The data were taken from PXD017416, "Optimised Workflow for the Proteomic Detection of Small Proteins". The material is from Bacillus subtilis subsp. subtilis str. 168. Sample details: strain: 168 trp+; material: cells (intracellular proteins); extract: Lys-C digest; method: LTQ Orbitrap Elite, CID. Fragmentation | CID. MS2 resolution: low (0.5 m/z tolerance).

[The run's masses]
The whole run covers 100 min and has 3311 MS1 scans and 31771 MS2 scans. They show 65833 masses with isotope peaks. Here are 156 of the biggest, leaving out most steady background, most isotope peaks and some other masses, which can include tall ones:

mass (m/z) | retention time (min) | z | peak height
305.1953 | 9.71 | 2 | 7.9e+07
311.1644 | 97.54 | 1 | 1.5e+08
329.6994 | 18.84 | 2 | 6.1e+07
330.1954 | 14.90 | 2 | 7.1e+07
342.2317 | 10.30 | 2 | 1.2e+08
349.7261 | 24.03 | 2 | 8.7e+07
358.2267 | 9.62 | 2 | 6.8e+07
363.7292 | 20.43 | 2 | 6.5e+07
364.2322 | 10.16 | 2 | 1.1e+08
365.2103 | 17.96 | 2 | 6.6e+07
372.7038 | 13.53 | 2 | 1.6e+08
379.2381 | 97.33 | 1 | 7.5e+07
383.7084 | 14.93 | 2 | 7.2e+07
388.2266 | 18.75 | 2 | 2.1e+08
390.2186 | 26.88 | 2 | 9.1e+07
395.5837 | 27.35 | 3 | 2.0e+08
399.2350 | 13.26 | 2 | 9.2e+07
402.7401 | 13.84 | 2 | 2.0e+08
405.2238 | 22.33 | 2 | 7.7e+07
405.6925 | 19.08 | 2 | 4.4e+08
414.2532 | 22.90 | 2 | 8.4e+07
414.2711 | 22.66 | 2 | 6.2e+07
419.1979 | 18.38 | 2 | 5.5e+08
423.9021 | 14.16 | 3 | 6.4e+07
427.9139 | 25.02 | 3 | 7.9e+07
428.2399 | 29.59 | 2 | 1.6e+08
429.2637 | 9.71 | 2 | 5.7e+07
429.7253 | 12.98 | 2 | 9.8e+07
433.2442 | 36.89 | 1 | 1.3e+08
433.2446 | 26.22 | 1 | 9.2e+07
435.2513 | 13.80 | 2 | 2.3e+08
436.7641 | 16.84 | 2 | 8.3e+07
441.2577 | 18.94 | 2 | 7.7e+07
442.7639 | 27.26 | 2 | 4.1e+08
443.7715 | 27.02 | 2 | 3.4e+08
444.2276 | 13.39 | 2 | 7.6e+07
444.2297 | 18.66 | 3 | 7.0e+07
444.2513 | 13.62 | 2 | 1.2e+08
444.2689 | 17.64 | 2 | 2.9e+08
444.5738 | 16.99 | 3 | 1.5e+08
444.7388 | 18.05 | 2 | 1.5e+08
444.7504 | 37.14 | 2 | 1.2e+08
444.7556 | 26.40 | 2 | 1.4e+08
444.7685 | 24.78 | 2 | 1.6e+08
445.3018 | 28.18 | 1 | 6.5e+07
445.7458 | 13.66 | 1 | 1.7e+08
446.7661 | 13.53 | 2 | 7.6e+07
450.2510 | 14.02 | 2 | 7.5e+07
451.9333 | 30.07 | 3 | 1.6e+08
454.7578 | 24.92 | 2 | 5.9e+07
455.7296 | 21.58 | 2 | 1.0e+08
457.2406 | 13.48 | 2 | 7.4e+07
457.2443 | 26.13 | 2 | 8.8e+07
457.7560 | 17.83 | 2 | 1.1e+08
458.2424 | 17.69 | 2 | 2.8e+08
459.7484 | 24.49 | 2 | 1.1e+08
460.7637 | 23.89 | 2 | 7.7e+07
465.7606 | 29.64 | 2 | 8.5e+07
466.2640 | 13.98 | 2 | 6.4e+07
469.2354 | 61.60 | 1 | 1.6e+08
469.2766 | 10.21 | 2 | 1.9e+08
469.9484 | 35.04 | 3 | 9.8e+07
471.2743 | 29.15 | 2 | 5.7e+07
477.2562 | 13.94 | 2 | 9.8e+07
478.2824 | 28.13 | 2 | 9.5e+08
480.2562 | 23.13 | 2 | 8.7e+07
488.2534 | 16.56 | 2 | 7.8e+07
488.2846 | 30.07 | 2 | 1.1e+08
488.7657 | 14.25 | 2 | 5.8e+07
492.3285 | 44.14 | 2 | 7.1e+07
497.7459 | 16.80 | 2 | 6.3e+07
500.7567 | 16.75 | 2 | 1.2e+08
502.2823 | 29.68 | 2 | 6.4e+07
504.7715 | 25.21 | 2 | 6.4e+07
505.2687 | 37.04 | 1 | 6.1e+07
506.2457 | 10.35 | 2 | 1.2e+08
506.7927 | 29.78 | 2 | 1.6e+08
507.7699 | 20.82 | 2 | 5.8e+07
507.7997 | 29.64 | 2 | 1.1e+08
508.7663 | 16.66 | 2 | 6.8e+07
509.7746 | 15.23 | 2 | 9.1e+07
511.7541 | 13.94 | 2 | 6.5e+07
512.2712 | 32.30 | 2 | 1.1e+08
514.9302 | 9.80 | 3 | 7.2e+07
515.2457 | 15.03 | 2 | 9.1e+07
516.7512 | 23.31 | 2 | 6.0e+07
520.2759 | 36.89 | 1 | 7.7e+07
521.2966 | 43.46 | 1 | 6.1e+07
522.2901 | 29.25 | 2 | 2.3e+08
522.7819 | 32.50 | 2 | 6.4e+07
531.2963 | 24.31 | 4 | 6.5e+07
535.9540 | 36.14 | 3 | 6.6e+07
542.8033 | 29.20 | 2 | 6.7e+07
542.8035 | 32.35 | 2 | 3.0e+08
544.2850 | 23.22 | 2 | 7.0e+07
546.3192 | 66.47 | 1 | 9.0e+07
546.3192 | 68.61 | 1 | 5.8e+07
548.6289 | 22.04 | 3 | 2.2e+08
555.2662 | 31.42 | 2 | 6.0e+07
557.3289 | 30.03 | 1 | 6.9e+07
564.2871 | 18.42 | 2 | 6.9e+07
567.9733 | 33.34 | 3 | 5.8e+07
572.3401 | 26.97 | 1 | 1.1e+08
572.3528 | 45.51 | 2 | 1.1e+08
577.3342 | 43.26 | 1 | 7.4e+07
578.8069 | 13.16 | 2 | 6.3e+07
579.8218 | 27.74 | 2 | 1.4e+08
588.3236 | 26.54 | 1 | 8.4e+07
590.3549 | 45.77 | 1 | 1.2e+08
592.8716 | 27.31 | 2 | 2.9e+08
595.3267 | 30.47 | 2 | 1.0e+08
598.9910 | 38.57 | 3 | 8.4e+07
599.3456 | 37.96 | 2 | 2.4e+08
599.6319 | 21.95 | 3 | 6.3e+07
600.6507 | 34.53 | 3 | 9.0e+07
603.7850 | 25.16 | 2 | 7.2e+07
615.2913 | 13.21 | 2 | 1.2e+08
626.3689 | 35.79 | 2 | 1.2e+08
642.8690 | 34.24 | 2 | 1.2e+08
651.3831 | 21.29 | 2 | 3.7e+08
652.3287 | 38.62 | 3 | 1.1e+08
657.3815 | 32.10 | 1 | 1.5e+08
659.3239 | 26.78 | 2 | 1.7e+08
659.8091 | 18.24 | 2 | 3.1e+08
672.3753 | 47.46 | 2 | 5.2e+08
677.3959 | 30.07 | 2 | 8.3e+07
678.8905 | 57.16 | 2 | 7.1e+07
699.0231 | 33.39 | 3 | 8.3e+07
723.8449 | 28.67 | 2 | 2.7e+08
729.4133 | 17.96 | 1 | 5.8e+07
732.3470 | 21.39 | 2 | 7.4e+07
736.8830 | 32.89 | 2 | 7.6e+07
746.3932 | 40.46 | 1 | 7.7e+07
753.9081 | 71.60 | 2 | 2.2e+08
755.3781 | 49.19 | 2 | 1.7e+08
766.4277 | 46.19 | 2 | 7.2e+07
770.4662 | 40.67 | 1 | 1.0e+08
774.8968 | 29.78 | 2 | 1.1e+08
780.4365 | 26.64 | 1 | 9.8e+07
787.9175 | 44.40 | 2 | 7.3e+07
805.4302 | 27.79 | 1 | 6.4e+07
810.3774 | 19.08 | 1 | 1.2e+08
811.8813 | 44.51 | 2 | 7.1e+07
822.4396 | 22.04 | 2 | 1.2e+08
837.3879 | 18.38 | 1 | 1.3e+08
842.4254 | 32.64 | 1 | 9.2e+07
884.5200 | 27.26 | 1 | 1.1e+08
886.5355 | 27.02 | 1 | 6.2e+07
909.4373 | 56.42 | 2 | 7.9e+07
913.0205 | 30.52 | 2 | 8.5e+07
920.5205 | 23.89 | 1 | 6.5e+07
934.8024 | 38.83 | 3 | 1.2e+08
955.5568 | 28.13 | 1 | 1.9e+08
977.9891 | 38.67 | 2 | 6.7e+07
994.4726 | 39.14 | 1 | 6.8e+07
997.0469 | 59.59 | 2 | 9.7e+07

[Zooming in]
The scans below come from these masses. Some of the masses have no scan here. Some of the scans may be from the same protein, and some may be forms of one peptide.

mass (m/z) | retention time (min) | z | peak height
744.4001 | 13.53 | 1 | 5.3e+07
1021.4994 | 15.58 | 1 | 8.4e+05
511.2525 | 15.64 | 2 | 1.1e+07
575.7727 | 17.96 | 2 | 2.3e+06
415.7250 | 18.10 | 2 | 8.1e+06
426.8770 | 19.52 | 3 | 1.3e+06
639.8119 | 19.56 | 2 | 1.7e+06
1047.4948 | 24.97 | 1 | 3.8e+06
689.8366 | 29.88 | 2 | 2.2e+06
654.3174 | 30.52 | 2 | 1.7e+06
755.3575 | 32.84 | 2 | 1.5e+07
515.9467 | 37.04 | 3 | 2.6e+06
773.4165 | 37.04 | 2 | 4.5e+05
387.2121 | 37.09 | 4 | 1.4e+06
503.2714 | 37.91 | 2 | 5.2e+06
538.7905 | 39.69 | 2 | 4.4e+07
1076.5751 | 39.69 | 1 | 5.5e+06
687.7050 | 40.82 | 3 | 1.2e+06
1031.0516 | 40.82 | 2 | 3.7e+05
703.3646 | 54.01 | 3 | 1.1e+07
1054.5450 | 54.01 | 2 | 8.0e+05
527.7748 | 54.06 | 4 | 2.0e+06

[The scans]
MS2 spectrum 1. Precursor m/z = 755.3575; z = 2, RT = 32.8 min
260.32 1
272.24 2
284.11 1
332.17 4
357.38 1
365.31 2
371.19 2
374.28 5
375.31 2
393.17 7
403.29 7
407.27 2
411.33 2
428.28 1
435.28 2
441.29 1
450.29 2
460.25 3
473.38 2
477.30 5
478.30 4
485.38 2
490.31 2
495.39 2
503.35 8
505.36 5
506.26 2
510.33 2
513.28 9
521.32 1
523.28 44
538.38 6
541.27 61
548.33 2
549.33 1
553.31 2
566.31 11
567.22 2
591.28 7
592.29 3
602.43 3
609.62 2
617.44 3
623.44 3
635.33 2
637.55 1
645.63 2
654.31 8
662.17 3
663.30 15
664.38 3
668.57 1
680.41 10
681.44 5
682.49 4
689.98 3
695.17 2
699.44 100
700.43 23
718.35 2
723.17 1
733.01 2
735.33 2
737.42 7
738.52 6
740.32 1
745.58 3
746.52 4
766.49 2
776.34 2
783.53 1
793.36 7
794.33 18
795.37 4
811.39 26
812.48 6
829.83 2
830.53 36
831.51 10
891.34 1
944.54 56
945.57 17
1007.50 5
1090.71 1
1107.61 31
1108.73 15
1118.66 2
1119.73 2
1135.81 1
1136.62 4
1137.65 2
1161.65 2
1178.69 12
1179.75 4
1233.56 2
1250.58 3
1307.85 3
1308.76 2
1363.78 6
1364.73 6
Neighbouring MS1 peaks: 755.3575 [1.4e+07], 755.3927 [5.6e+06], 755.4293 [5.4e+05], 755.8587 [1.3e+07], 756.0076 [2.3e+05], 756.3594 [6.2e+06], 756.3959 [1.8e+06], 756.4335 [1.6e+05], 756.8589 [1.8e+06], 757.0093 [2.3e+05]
Top hit: MAEAYNMPVENIK (prob. 99%)
Protein: Trigger factor (tig, P80698)
Assignments: 374.28 -> y3 | 503.35 -> y4 | 602.43 -> y5 | 699.44 -> y6 | 830.53 -> y7 | 944.54 -> y8 | 1107.61 -> y9 | 1178.69 -> y10 | 1307.85 -> y11 | 654.31 -> y11²⁺ | 689.98 -> y12²⁺ | 332.17 -> b3 | 403.29 -> b4 | 566.31 -> b5 | 680.41 -> b6 | 811.39 -> b7 | 1007.50 -> b9 | 1136.62 -> b10 | 1250.58 -> b11 | 1363.78 -> b12 | 663.30 -> b6-NH3 | 793.36 -> b7-H2O | 794.33 -> b7-NH3 | 1233.56 -> b11-NH3 | 538.38 -> a5 | 746.52 -> prec-H2O²⁺ | 567.22 -> b5 isotope | 664.38 -> b6-NH3 isotope | 700.43 -> y6 isotope | 795.37 -> b7-NH3 isotope | 831.51 -> y7 isotope | 945.57 -> y8 isotope | 1108.73 -> y9 isotope | 1137.65 -> b10 isotope | 1179.75 -> y10 isotope | 1308.76 -> y11 isotope | 1364.73 -> b12 isotope

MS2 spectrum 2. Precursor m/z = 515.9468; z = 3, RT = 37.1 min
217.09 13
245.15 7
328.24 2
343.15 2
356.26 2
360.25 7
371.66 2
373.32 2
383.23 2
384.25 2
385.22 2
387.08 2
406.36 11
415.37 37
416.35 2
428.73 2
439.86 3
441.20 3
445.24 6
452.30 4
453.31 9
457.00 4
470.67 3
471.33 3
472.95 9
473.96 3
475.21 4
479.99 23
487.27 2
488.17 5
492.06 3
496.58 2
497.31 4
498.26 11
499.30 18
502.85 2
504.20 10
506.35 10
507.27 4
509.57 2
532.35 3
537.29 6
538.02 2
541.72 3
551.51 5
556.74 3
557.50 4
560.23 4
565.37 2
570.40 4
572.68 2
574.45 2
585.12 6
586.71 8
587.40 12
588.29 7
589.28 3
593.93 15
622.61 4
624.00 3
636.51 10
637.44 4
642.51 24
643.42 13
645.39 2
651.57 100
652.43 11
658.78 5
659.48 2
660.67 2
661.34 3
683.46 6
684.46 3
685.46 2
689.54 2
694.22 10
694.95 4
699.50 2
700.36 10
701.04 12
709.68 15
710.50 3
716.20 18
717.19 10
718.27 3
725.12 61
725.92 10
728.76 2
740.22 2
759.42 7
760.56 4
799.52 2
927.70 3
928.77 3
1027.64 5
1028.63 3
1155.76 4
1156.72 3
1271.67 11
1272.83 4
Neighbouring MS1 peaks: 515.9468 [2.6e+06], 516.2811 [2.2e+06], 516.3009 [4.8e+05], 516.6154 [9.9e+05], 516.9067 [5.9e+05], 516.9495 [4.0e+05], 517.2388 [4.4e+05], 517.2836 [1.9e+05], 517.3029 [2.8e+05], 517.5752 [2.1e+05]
Top hit: PFDIDEIRDAVKK (prob. 90%)
Assignments: 445.24 -> y4 | 560.23 -> y5 | 716.20 -> y6 | 415.37 -> y7²⁺ | 479.99 -> y8²⁺ | 537.29 -> y9²⁺ | 593.93 -> y10²⁺ | 651.57 -> y11²⁺ | 725.12 -> y12²⁺ | 472.95 -> b4 | 586.71 -> b10²⁺ | 1271.67 -> b11 | 636.51 -> b11²⁺ | 700.36 -> b12²⁺ | 217.09 -> a2 | 406.36 -> y7-H2O²⁺ or b7-H2O²⁺ | 473.96 -> b4 isotope | 1272.83 -> b11 isotope

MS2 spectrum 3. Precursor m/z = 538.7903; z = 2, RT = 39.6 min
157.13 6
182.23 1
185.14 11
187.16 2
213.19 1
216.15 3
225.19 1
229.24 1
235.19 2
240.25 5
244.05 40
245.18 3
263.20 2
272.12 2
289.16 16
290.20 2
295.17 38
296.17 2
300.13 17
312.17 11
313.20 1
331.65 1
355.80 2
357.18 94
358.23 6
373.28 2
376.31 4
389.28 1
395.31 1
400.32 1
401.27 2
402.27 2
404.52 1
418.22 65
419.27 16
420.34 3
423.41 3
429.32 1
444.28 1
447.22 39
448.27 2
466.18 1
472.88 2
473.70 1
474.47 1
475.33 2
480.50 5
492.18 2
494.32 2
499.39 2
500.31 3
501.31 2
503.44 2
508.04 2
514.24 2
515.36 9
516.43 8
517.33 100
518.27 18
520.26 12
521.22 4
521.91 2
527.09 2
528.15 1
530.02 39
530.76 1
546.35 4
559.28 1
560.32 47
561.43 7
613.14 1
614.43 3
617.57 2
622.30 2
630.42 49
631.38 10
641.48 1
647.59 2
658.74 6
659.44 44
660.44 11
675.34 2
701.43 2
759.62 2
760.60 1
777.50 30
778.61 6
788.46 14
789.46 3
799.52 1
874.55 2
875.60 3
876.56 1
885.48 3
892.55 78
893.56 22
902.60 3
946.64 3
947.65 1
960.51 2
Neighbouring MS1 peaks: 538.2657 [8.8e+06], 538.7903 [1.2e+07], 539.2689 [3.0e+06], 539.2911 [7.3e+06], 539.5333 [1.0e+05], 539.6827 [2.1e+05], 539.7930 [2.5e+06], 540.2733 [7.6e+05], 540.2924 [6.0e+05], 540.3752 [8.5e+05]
Top hit: AIDFLVENR (prob. 99%)
Protein: Trigger factor (tig, P80698)
Assignments: 289.16 -> y2 | 418.22 -> y3 | 517.33 -> y4 | 630.42 -> y5 | 777.50 -> y6 | 892.55 -> y7 | 503.44 -> y8²⁺ | 185.14 -> b2 | 300.13 -> b3 | 447.22 -> b4 | 560.32 -> b5 | 659.44 -> b6 | 788.46 -> b7 | 902.60 -> b8 | 401.27 -> y3-NH3 | 499.39 -> y4-H2O | 500.31 -> y4-NH3 | 885.48 -> b8-NH3 | 530.02 -> prec-H2O²⁺ | 419.27 -> y3 isotope | 448.27 -> b4 isotope | 518.27 -> y4 isotope | 561.43 -> b5 isotope | 631.38 -> y5 isotope | 660.44 -> b6 isotope | 778.61 -> y6 isotope | 789.46 -> b7 isotope | 893.56 -> y7 isotope

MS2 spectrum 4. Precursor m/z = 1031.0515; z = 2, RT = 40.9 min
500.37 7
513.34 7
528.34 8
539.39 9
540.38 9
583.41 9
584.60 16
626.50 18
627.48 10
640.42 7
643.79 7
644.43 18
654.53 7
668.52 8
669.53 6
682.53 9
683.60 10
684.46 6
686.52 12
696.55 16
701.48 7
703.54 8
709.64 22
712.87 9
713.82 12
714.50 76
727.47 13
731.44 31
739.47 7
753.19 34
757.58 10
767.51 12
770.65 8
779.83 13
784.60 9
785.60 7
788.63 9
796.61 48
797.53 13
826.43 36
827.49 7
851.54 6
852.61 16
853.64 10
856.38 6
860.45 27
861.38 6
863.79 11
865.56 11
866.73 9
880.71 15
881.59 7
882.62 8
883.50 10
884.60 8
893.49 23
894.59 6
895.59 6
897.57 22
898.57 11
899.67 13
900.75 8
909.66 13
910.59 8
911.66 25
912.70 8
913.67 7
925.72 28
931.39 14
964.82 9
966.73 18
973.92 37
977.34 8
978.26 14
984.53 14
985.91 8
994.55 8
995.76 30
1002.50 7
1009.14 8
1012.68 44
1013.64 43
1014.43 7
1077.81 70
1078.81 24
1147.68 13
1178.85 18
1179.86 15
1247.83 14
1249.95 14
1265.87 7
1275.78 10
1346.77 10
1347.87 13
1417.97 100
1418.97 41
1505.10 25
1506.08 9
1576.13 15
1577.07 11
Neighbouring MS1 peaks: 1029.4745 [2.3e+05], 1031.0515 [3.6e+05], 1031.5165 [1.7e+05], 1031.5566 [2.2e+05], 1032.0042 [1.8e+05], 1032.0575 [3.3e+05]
Top hit: DGEAIASPAATPALPDIARPK (prob. 99%)
Protein: tRNA nuclease WapA (wapA, Q07833)
Assignments: 584.60 -> y5 | 796.61 -> y7 | 909.66 -> y8 | 1077.81 -> y10 | 1178.85 -> y11 | 1249.95 -> y12 | 1417.97 -> y14 | 709.64 -> y14²⁺ | 1505.10 -> y15 | 753.19 -> y15²⁺ | 1576.13 -> y16 | 788.63 -> y16²⁺ | 880.71 -> y18²⁺ | 973.92 -> y20²⁺ | 644.43 -> b7 | 883.50 -> b10 | 984.53 -> b11 | 1265.87 -> b14 | 682.53 -> y6-NH3 | 539.39 -> b6-H2O | 626.50 -> b7-H2O | 865.56 -> b10-H2O | 1247.83 -> b14-H2O | 784.60 -> a9 | 797.53 -> y7 isotope | 910.59 -> y8 isotope | 1078.81 -> y10 isotope | 1179.86 -> y11 isotope | 1418.97 -> y14 isotope | 1506.08 -> y15 isotope | 1577.07 -> y16 isotope

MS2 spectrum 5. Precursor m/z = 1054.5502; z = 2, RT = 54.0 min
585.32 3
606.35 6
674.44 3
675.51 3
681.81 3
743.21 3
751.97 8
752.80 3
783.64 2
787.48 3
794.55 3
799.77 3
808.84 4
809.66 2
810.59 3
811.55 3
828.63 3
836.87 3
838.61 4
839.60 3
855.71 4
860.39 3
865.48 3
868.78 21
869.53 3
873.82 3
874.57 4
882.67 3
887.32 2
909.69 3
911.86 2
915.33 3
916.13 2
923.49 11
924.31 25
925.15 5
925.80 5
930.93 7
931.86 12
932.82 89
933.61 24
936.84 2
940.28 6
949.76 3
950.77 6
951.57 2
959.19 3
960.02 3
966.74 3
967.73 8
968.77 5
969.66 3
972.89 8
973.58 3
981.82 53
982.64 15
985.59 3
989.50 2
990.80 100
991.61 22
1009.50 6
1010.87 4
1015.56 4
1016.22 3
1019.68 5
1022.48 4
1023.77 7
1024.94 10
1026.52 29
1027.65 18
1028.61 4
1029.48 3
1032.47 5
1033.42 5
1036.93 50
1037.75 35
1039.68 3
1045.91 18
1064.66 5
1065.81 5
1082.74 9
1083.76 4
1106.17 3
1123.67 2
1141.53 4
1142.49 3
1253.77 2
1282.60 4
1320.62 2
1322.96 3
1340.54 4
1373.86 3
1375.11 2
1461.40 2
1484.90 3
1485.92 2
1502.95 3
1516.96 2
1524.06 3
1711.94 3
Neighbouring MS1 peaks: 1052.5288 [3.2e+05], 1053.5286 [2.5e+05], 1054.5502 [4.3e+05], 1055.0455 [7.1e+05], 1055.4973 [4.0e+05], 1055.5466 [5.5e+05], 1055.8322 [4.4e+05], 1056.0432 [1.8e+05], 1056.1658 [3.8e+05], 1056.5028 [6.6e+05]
Top hit: EDLARLLRDYQELMNTK (prob. 90%)
Protein: Keratin, type II cytoskeletal 1 (KRT1, P04264, Homo sapiens) (or a close relative), a common contaminant
Assignments: 606.35 -> y5 | 1026.52 -> y8 | 1141.53 -> y9 | 932.82 -> y15²⁺ | 585.32 -> b5 | 811.55 -> b7 | 967.73 -> b8 | 1082.74 -> b9 | 1373.86 -> b11 | 1502.95 -> b12 | 981.82 -> b16²⁺ | 1009.50 -> y8-NH3 | 1123.67 -> y9-H2O | 923.49 -> y15-H2O²⁺ | 794.55 -> b7-NH3 | 1064.66 -> b9-H2O | 1484.90 -> b12-H2O | 783.64 -> a7 | 1045.91 -> prec-H2O²⁺ | 968.77 -> b8 isotope | 1027.65 -> y8 isotope | 1083.76 -> b9 isotope | 1142.49 -> y9 isotope

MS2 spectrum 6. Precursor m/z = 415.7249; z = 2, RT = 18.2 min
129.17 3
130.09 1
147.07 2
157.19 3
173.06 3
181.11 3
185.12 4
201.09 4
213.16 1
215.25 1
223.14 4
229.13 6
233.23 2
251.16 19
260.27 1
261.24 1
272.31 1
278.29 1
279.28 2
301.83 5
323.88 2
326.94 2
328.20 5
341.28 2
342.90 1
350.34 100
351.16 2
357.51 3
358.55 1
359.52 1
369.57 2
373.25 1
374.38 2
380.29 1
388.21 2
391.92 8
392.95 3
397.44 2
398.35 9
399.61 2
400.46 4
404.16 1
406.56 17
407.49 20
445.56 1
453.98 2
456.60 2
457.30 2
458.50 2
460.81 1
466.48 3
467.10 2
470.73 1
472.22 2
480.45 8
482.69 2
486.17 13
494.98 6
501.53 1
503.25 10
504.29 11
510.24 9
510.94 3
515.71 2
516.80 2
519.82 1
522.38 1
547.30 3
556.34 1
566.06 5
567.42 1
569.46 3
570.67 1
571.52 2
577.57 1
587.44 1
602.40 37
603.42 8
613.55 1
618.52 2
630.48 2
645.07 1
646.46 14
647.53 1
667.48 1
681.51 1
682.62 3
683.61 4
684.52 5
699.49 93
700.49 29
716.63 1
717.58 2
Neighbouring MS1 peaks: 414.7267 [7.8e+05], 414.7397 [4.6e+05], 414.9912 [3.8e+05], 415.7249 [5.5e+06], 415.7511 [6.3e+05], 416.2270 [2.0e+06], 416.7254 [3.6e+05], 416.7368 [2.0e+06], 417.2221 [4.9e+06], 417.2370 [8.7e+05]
Relative to scan 1, this peptide measures about 679.27 Da lighter. The peaks in common include scan 1's y3, y4, y5 and y6. Shifted by that mass, divided by the ion's charge: scan 1's b9 to 328.20 (b3 here), b12 to 684.52 (b6 here), y12²⁺ to 350.34 (y6²⁺ here).
Top hit: MPVENIK (prob. 99%)
Protein: Trigger factor (tig, P80698)
Assignments: 374.38 -> y3 | 503.25 -> y4 | 602.40 -> y5 | 301.83 -> y5²⁺ | 699.49 -> y6 | 350.34 -> y6²⁺ | 229.13 -> b2 | 328.20 -> b3 | 684.52 -> b6 | 129.17 -> y1-H2O | 201.09 -> a2 | 406.56 -> prec-H2O²⁺ | 603.42 -> y5 isotope | 700.49 -> y6 isotope

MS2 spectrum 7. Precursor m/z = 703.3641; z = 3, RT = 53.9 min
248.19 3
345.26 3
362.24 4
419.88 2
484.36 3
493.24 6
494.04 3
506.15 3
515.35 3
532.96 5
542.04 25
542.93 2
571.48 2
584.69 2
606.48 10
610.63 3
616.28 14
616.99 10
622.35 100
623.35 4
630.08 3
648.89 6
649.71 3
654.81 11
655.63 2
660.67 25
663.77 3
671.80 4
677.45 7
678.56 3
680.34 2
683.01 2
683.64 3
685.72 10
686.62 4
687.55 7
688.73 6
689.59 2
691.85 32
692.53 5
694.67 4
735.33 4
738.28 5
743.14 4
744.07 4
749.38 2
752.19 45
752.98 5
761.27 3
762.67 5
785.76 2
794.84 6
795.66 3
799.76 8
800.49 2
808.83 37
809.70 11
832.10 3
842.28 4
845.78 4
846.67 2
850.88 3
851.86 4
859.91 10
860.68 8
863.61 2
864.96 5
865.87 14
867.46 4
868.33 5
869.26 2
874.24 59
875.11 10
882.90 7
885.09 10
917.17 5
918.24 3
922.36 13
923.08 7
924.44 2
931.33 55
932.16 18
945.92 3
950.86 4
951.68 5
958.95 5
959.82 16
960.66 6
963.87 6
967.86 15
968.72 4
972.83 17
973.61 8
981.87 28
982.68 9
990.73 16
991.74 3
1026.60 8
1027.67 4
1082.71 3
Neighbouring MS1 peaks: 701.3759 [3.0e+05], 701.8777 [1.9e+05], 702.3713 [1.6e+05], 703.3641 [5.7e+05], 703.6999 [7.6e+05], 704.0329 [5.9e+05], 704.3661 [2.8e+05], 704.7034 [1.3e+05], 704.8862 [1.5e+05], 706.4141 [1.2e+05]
The same neutral mass as scan 5, at another charge and at about the same time. Recurring here: that scan's b9, b16²⁺, y5 and y8.
Top hit: EDLARLLRDYQELMNTK (prob. 99%)
Protein: Keratin, type II cytoskeletal 1 (KRT1, P04264, Homo sapiens) (or a close relative), a common contaminant
Assignments: 248.19 -> y2 | 362.24 -> y3 | 493.24 -> y4 | 606.48 -> y5 | 735.33 -> y6 | 1026.60 -> y8 | 622.35 -> y15³⁺ | 660.67 -> y16³⁺ | 1082.71 -> b9 | 542.04 -> b9²⁺ | 752.19 -> b12²⁺ | 808.83 -> b13²⁺ | 874.24 -> b14²⁺ | 931.33 -> b15²⁺ | 981.87 -> b16²⁺ | 922.36 -> b15-H2O²⁺ or b15-NH3²⁺ | 972.83 -> b16-H2O²⁺ or b16-NH3²⁺ | 1027.67 -> y8 isotope

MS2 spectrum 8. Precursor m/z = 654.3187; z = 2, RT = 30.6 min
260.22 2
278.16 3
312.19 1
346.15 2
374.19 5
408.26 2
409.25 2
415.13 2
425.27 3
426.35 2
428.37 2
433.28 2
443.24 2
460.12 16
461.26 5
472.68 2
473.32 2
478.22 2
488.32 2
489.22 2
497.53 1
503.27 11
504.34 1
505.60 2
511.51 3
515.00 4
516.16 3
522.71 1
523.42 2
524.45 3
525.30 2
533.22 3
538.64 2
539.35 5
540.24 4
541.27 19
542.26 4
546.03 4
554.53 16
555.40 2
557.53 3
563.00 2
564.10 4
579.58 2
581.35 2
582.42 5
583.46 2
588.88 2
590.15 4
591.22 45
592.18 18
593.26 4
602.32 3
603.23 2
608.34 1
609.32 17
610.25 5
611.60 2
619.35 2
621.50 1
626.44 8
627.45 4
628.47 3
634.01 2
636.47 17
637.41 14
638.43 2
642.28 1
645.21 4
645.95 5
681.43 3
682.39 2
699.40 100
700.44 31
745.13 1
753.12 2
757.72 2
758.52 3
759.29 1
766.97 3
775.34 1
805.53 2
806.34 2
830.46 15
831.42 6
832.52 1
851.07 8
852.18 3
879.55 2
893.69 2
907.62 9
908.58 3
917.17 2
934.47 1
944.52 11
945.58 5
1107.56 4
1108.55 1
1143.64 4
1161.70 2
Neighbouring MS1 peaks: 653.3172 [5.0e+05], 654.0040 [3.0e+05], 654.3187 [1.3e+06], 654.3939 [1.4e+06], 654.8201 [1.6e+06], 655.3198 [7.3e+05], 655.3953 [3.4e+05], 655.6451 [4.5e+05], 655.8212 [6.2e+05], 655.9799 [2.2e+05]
Relative to scan 1, this peptide measures about 202.08 Da lighter. The peaks in common include scan 1's y3, y4, y5, y6, y7, y8 and y9. Moved by the same mass: that scan's b7 to 609.32 (b5 here).
Top hit: EAYNMPVENIK (prob. 99%)
Protein: Trigger factor (tig, P80698)
Assignments: 260.22 -> y2 | 374.19 -> y3 | 503.27 -> y4 | 602.32 -> y5 | 699.40 -> y6 | 830.46 -> y7 | 944.52 -> y8 | 1107.56 -> y9 | 554.53 -> y9²⁺ | 609.32 -> b5 | 681.43 -> y6-H2O | 346.15 -> b3-H2O | 460.12 -> b4-H2O | 591.22 -> b5-H2O | 504.34 -> y4 isotope | 610.25 -> b5 isotope | 700.44 -> y6 isotope | 831.42 -> y7 isotope | 945.58 -> y8 isotope | 1108.55 -> y9 isotope

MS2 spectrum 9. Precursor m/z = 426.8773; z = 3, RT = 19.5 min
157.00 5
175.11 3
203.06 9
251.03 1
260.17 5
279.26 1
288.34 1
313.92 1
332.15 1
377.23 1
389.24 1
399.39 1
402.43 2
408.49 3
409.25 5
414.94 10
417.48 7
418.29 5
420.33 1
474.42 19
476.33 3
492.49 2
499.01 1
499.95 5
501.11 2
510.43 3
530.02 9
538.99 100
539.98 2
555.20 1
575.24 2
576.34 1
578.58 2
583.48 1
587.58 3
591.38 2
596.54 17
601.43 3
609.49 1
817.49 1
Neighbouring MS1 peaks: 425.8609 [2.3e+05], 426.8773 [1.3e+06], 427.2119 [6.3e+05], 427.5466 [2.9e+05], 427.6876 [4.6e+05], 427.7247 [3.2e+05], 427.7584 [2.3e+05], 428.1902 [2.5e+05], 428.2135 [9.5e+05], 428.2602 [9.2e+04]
Top hit: SDQ[Deamidated]SRLDSELK (prob. 90%)
Protein: Keratin, type II cytoskeletal 1 (KRT1, P04264, Homo sapiens) (or a close relative), a common contaminant
Assignments: 260.17 -> y2 | 476.33 -> y4 | 591.38 -> y5 | 474.42 -> y8²⁺ | 538.99 -> y9²⁺ | 596.54 -> y10²⁺ | 203.06 -> b2 | 575.24 -> b5 | 402.43 -> b7²⁺ | 510.43 -> b9²⁺ | 530.02 -> y9-H2O²⁺ | 175.11 -> a2

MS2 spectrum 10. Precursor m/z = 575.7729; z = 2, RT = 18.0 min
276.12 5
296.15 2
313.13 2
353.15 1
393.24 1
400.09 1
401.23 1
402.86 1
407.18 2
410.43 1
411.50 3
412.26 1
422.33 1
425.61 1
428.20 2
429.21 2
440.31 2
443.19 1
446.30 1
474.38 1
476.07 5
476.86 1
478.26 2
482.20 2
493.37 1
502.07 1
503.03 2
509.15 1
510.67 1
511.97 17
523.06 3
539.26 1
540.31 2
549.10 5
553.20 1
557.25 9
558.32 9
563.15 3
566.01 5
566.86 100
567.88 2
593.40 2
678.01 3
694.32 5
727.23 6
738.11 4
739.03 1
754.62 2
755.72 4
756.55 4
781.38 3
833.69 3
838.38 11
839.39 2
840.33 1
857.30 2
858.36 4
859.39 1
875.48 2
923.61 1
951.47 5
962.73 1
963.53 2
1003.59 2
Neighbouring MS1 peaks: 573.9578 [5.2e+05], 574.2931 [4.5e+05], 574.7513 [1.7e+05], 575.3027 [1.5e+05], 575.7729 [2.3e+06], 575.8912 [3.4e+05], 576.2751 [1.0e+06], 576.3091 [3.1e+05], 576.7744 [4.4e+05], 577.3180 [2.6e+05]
Top hit: QAIGSTDAMKE (prob. 99%)
Protein: Trigger factor (tig, P80698)
Assignments: 276.12 -> y2 | 478.26 -> y4 | 593.40 -> y5 | 694.32 -> y6 | 781.38 -> y7 | 838.38 -> y8 | 951.47 -> y9 | 511.97 -> y10²⁺ | 558.32 -> b6 | 296.15 -> b3-NH3 | 857.30 -> b9-H2O | 858.36 -> b9-NH3 | 566.86 -> prec-H2O²⁺ | 839.39 -> y8 isotope | 859.39 -> b9-NH3 isotope

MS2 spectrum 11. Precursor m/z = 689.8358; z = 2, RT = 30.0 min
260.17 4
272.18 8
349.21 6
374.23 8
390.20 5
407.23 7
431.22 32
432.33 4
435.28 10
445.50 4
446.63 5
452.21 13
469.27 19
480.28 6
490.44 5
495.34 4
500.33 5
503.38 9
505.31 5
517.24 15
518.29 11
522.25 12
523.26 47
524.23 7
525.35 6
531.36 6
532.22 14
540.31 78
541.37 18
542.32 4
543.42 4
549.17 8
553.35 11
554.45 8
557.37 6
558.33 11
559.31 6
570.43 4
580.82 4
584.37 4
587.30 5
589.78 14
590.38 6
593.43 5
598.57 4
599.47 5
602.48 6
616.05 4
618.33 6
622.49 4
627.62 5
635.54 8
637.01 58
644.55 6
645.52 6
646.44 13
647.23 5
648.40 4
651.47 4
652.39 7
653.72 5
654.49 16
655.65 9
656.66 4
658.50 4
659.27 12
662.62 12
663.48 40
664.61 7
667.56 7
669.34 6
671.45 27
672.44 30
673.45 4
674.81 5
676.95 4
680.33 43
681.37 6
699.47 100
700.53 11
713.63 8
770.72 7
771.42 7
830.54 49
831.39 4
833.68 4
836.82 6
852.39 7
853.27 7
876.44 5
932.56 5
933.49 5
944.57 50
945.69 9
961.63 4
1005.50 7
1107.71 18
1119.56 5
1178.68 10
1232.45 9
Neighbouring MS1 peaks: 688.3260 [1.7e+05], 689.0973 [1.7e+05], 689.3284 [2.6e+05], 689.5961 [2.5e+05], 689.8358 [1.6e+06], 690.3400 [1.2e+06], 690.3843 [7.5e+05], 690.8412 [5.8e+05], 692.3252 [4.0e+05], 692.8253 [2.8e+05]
Relative to scan 8, this peptide measures about 71.03 Da heavier. Recurring here: that scan's y3, y4, y5, y6, y7, y8 and y9. Moved by the same mass, divided by the ion's charge: scan 8's b5 to 680.33 (b6 here), y9²⁺ to 589.78 (y10²⁺ here).
Top hit: AEAYNMPVENIK (prob. 99%)
Protein: Trigger factor (tig, P80698)
Assignments: 374.23 -> y3 | 503.38 -> y4 | 602.48 -> y5 | 699.47 -> y6 | 830.54 -> y7 | 944.57 -> y8 | 1107.71 -> y9 | 1178.68 -> y10 | 589.78 -> y10²⁺ | 654.49 -> y11²⁺ | 272.18 -> b3 | 435.28 -> b4 | 680.33 -> b6 | 876.44 -> b8 | 1005.50 -> b9 | 1119.56 -> b10 | 584.37 -> y5-H2O | 531.36 -> b5-H2O | 532.22 -> b5-NH3 | 407.23 -> a4 | 652.39 -> a6 | 700.53 -> y6 isotope | 831.39 -> y7 isotope | 945.69 -> y8 isotope

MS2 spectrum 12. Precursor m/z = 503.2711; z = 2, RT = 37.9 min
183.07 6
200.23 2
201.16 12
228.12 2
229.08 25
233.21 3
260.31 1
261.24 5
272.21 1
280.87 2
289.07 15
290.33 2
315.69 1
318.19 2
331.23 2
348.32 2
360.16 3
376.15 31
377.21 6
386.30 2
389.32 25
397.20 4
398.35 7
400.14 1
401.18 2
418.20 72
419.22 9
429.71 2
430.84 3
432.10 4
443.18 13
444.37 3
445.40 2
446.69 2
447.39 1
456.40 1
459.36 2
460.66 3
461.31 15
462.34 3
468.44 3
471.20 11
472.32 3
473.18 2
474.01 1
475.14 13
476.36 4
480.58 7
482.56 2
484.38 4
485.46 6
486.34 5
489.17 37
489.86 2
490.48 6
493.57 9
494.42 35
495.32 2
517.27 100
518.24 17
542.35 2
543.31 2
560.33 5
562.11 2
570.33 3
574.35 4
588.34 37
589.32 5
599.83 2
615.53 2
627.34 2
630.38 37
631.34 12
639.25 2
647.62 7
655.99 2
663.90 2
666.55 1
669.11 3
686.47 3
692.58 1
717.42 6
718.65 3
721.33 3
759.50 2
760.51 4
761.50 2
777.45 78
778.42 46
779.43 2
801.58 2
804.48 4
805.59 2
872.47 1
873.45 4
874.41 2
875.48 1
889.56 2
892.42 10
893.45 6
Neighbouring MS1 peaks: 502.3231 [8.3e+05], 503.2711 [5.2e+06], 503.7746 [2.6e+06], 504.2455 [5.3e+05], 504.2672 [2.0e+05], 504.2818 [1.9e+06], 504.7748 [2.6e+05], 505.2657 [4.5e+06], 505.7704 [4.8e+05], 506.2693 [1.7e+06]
Against scan 3, the neutral mass is about 71.04 Da lighter. Recurring here: that scan's y2, y3, y4, y5, y6 and y7. Shifted by that mass: that scan's b3 to 229.08 (b2 here), b4 to 376.15 (b3 here), b5 to 489.17 (b4 here), b6 to 588.34 (b5 here), b7 to 717.42 (b6 here).
Top hit: IDFLVENR (prob. 99%)
Protein: Trigger factor (tig, P80698)
Assignments: 289.07 -> y2 | 418.20 -> y3 | 517.27 -> y4 | 630.38 -> y5 | 777.45 -> y6 | 389.32 -> y6²⁺ | 892.42 -> y7 | 229.08 -> b2 | 376.15 -> b3 | 489.17 -> b4 | 588.34 -> b5 | 717.42 -> b6 | 471.20 -> b4-H2O | 570.33 -> b5-H2O | 201.16 -> a2 | 461.31 -> a4 | 560.33 -> a5 | 494.42 -> prec-H2O²⁺ | 377.21 -> b3 isotope | 419.22 -> y3 isotope | 472.32 -> b4-H2O isotope | 518.24 -> y4 isotope | 589.32 -> b5 isotope | 631.34 -> y5 isotope | 778.42 -> y6 isotope | 893.45 -> y7 isotope

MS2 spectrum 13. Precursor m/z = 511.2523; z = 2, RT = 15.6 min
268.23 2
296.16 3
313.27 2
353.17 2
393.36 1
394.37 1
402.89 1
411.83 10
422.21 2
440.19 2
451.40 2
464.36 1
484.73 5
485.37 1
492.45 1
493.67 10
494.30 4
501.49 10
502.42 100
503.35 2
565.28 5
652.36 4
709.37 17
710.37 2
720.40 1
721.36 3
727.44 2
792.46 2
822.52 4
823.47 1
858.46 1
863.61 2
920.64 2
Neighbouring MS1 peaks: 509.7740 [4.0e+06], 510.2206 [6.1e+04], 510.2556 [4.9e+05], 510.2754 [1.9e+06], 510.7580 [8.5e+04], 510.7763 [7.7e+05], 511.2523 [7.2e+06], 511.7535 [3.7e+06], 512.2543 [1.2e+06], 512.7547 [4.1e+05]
Compared with scan 10, the neutral mass is about 129.04 Da lighter. Shifted by that mass: that scan's y6 to 565.28 (y5 here), y7 to 652.36 (y6 here), y8 to 709.37 (y7 here), y9 to 822.52 (y8 here).
Top hit: QAIGSTDAMK (prob. 99%)
Protein: Trigger factor (tig, P80698)
Assignments: 565.28 -> y5 | 652.36 -> y6 | 709.37 -> y7 | 822.52 -> y8 | 411.83 -> y8²⁺ | 296.16 -> b3-NH3 | 440.19 -> b5-NH3 | 502.42 -> prec-H2O²⁺ | 710.37 -> y7 isotope | 823.47 -> y8 isotope

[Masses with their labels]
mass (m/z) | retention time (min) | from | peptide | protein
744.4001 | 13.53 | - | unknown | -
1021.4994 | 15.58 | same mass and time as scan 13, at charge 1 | QAIGSTDAMK | tig
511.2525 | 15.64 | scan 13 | QAIGSTDAMK | tig
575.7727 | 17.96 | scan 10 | QAIGSTDAMKE | tig
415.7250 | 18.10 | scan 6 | MPVENIK | tig
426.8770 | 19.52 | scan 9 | SDQ[Deamidated]SRLDSELK | KRT1 of Homo sapiens (or a close relative), a contaminant
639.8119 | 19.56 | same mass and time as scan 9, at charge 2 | SDQ[Deamidated]SRLDSELK | KRT1 of Homo sapiens (or a close relative), a contaminant
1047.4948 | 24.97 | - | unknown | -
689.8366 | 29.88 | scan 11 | AEAYNMPVENIK | tig
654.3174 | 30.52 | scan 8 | EAYNMPVENIK | tig
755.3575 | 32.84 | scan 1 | MAEAYNMPVENIK | tig
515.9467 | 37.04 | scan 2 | PFDIDEIRDAVKK | -
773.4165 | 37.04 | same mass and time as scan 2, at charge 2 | PFDIDEIRDAVKK | -
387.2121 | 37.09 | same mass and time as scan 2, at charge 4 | PFDIDEIRDAVKK | -
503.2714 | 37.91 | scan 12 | IDFLVENR | tig
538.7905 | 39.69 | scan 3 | AIDFLVENR | tig
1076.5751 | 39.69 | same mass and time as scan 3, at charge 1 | AIDFLVENR | tig
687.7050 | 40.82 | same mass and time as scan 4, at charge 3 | DGEAIASPAATPALPDIARPK | wapA
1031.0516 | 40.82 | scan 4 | DGEAIASPAATPALPDIARPK | wapA
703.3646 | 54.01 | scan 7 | EDLARLLRDYQELMNTK | KRT1 of Homo sapiens (or a close relative), a contaminant
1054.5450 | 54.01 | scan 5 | EDLARLLRDYQELMNTK | KRT1 of Homo sapiens (or a close relative), a contaminant
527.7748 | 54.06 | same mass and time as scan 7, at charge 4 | EDLARLLRDYQELMNTK | KRT1 of Homo sapiens (or a close relative), a contaminant

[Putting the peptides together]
- Scans 1, 3, 6, 8, 10, 11, 12 and 13: 8 peptides of Trigger factor (tig, P80698). These scans cover residues 386-409 and 416-424 of its 424 residues.
- Scans 5, 7 and 9: 2 peptides of Keratin, type II cytoskeletal 1 (KRT1, P04264, Homo sapiens), a common contaminant. These scans cover residues 247-257 and 456-472 of its 644 residues.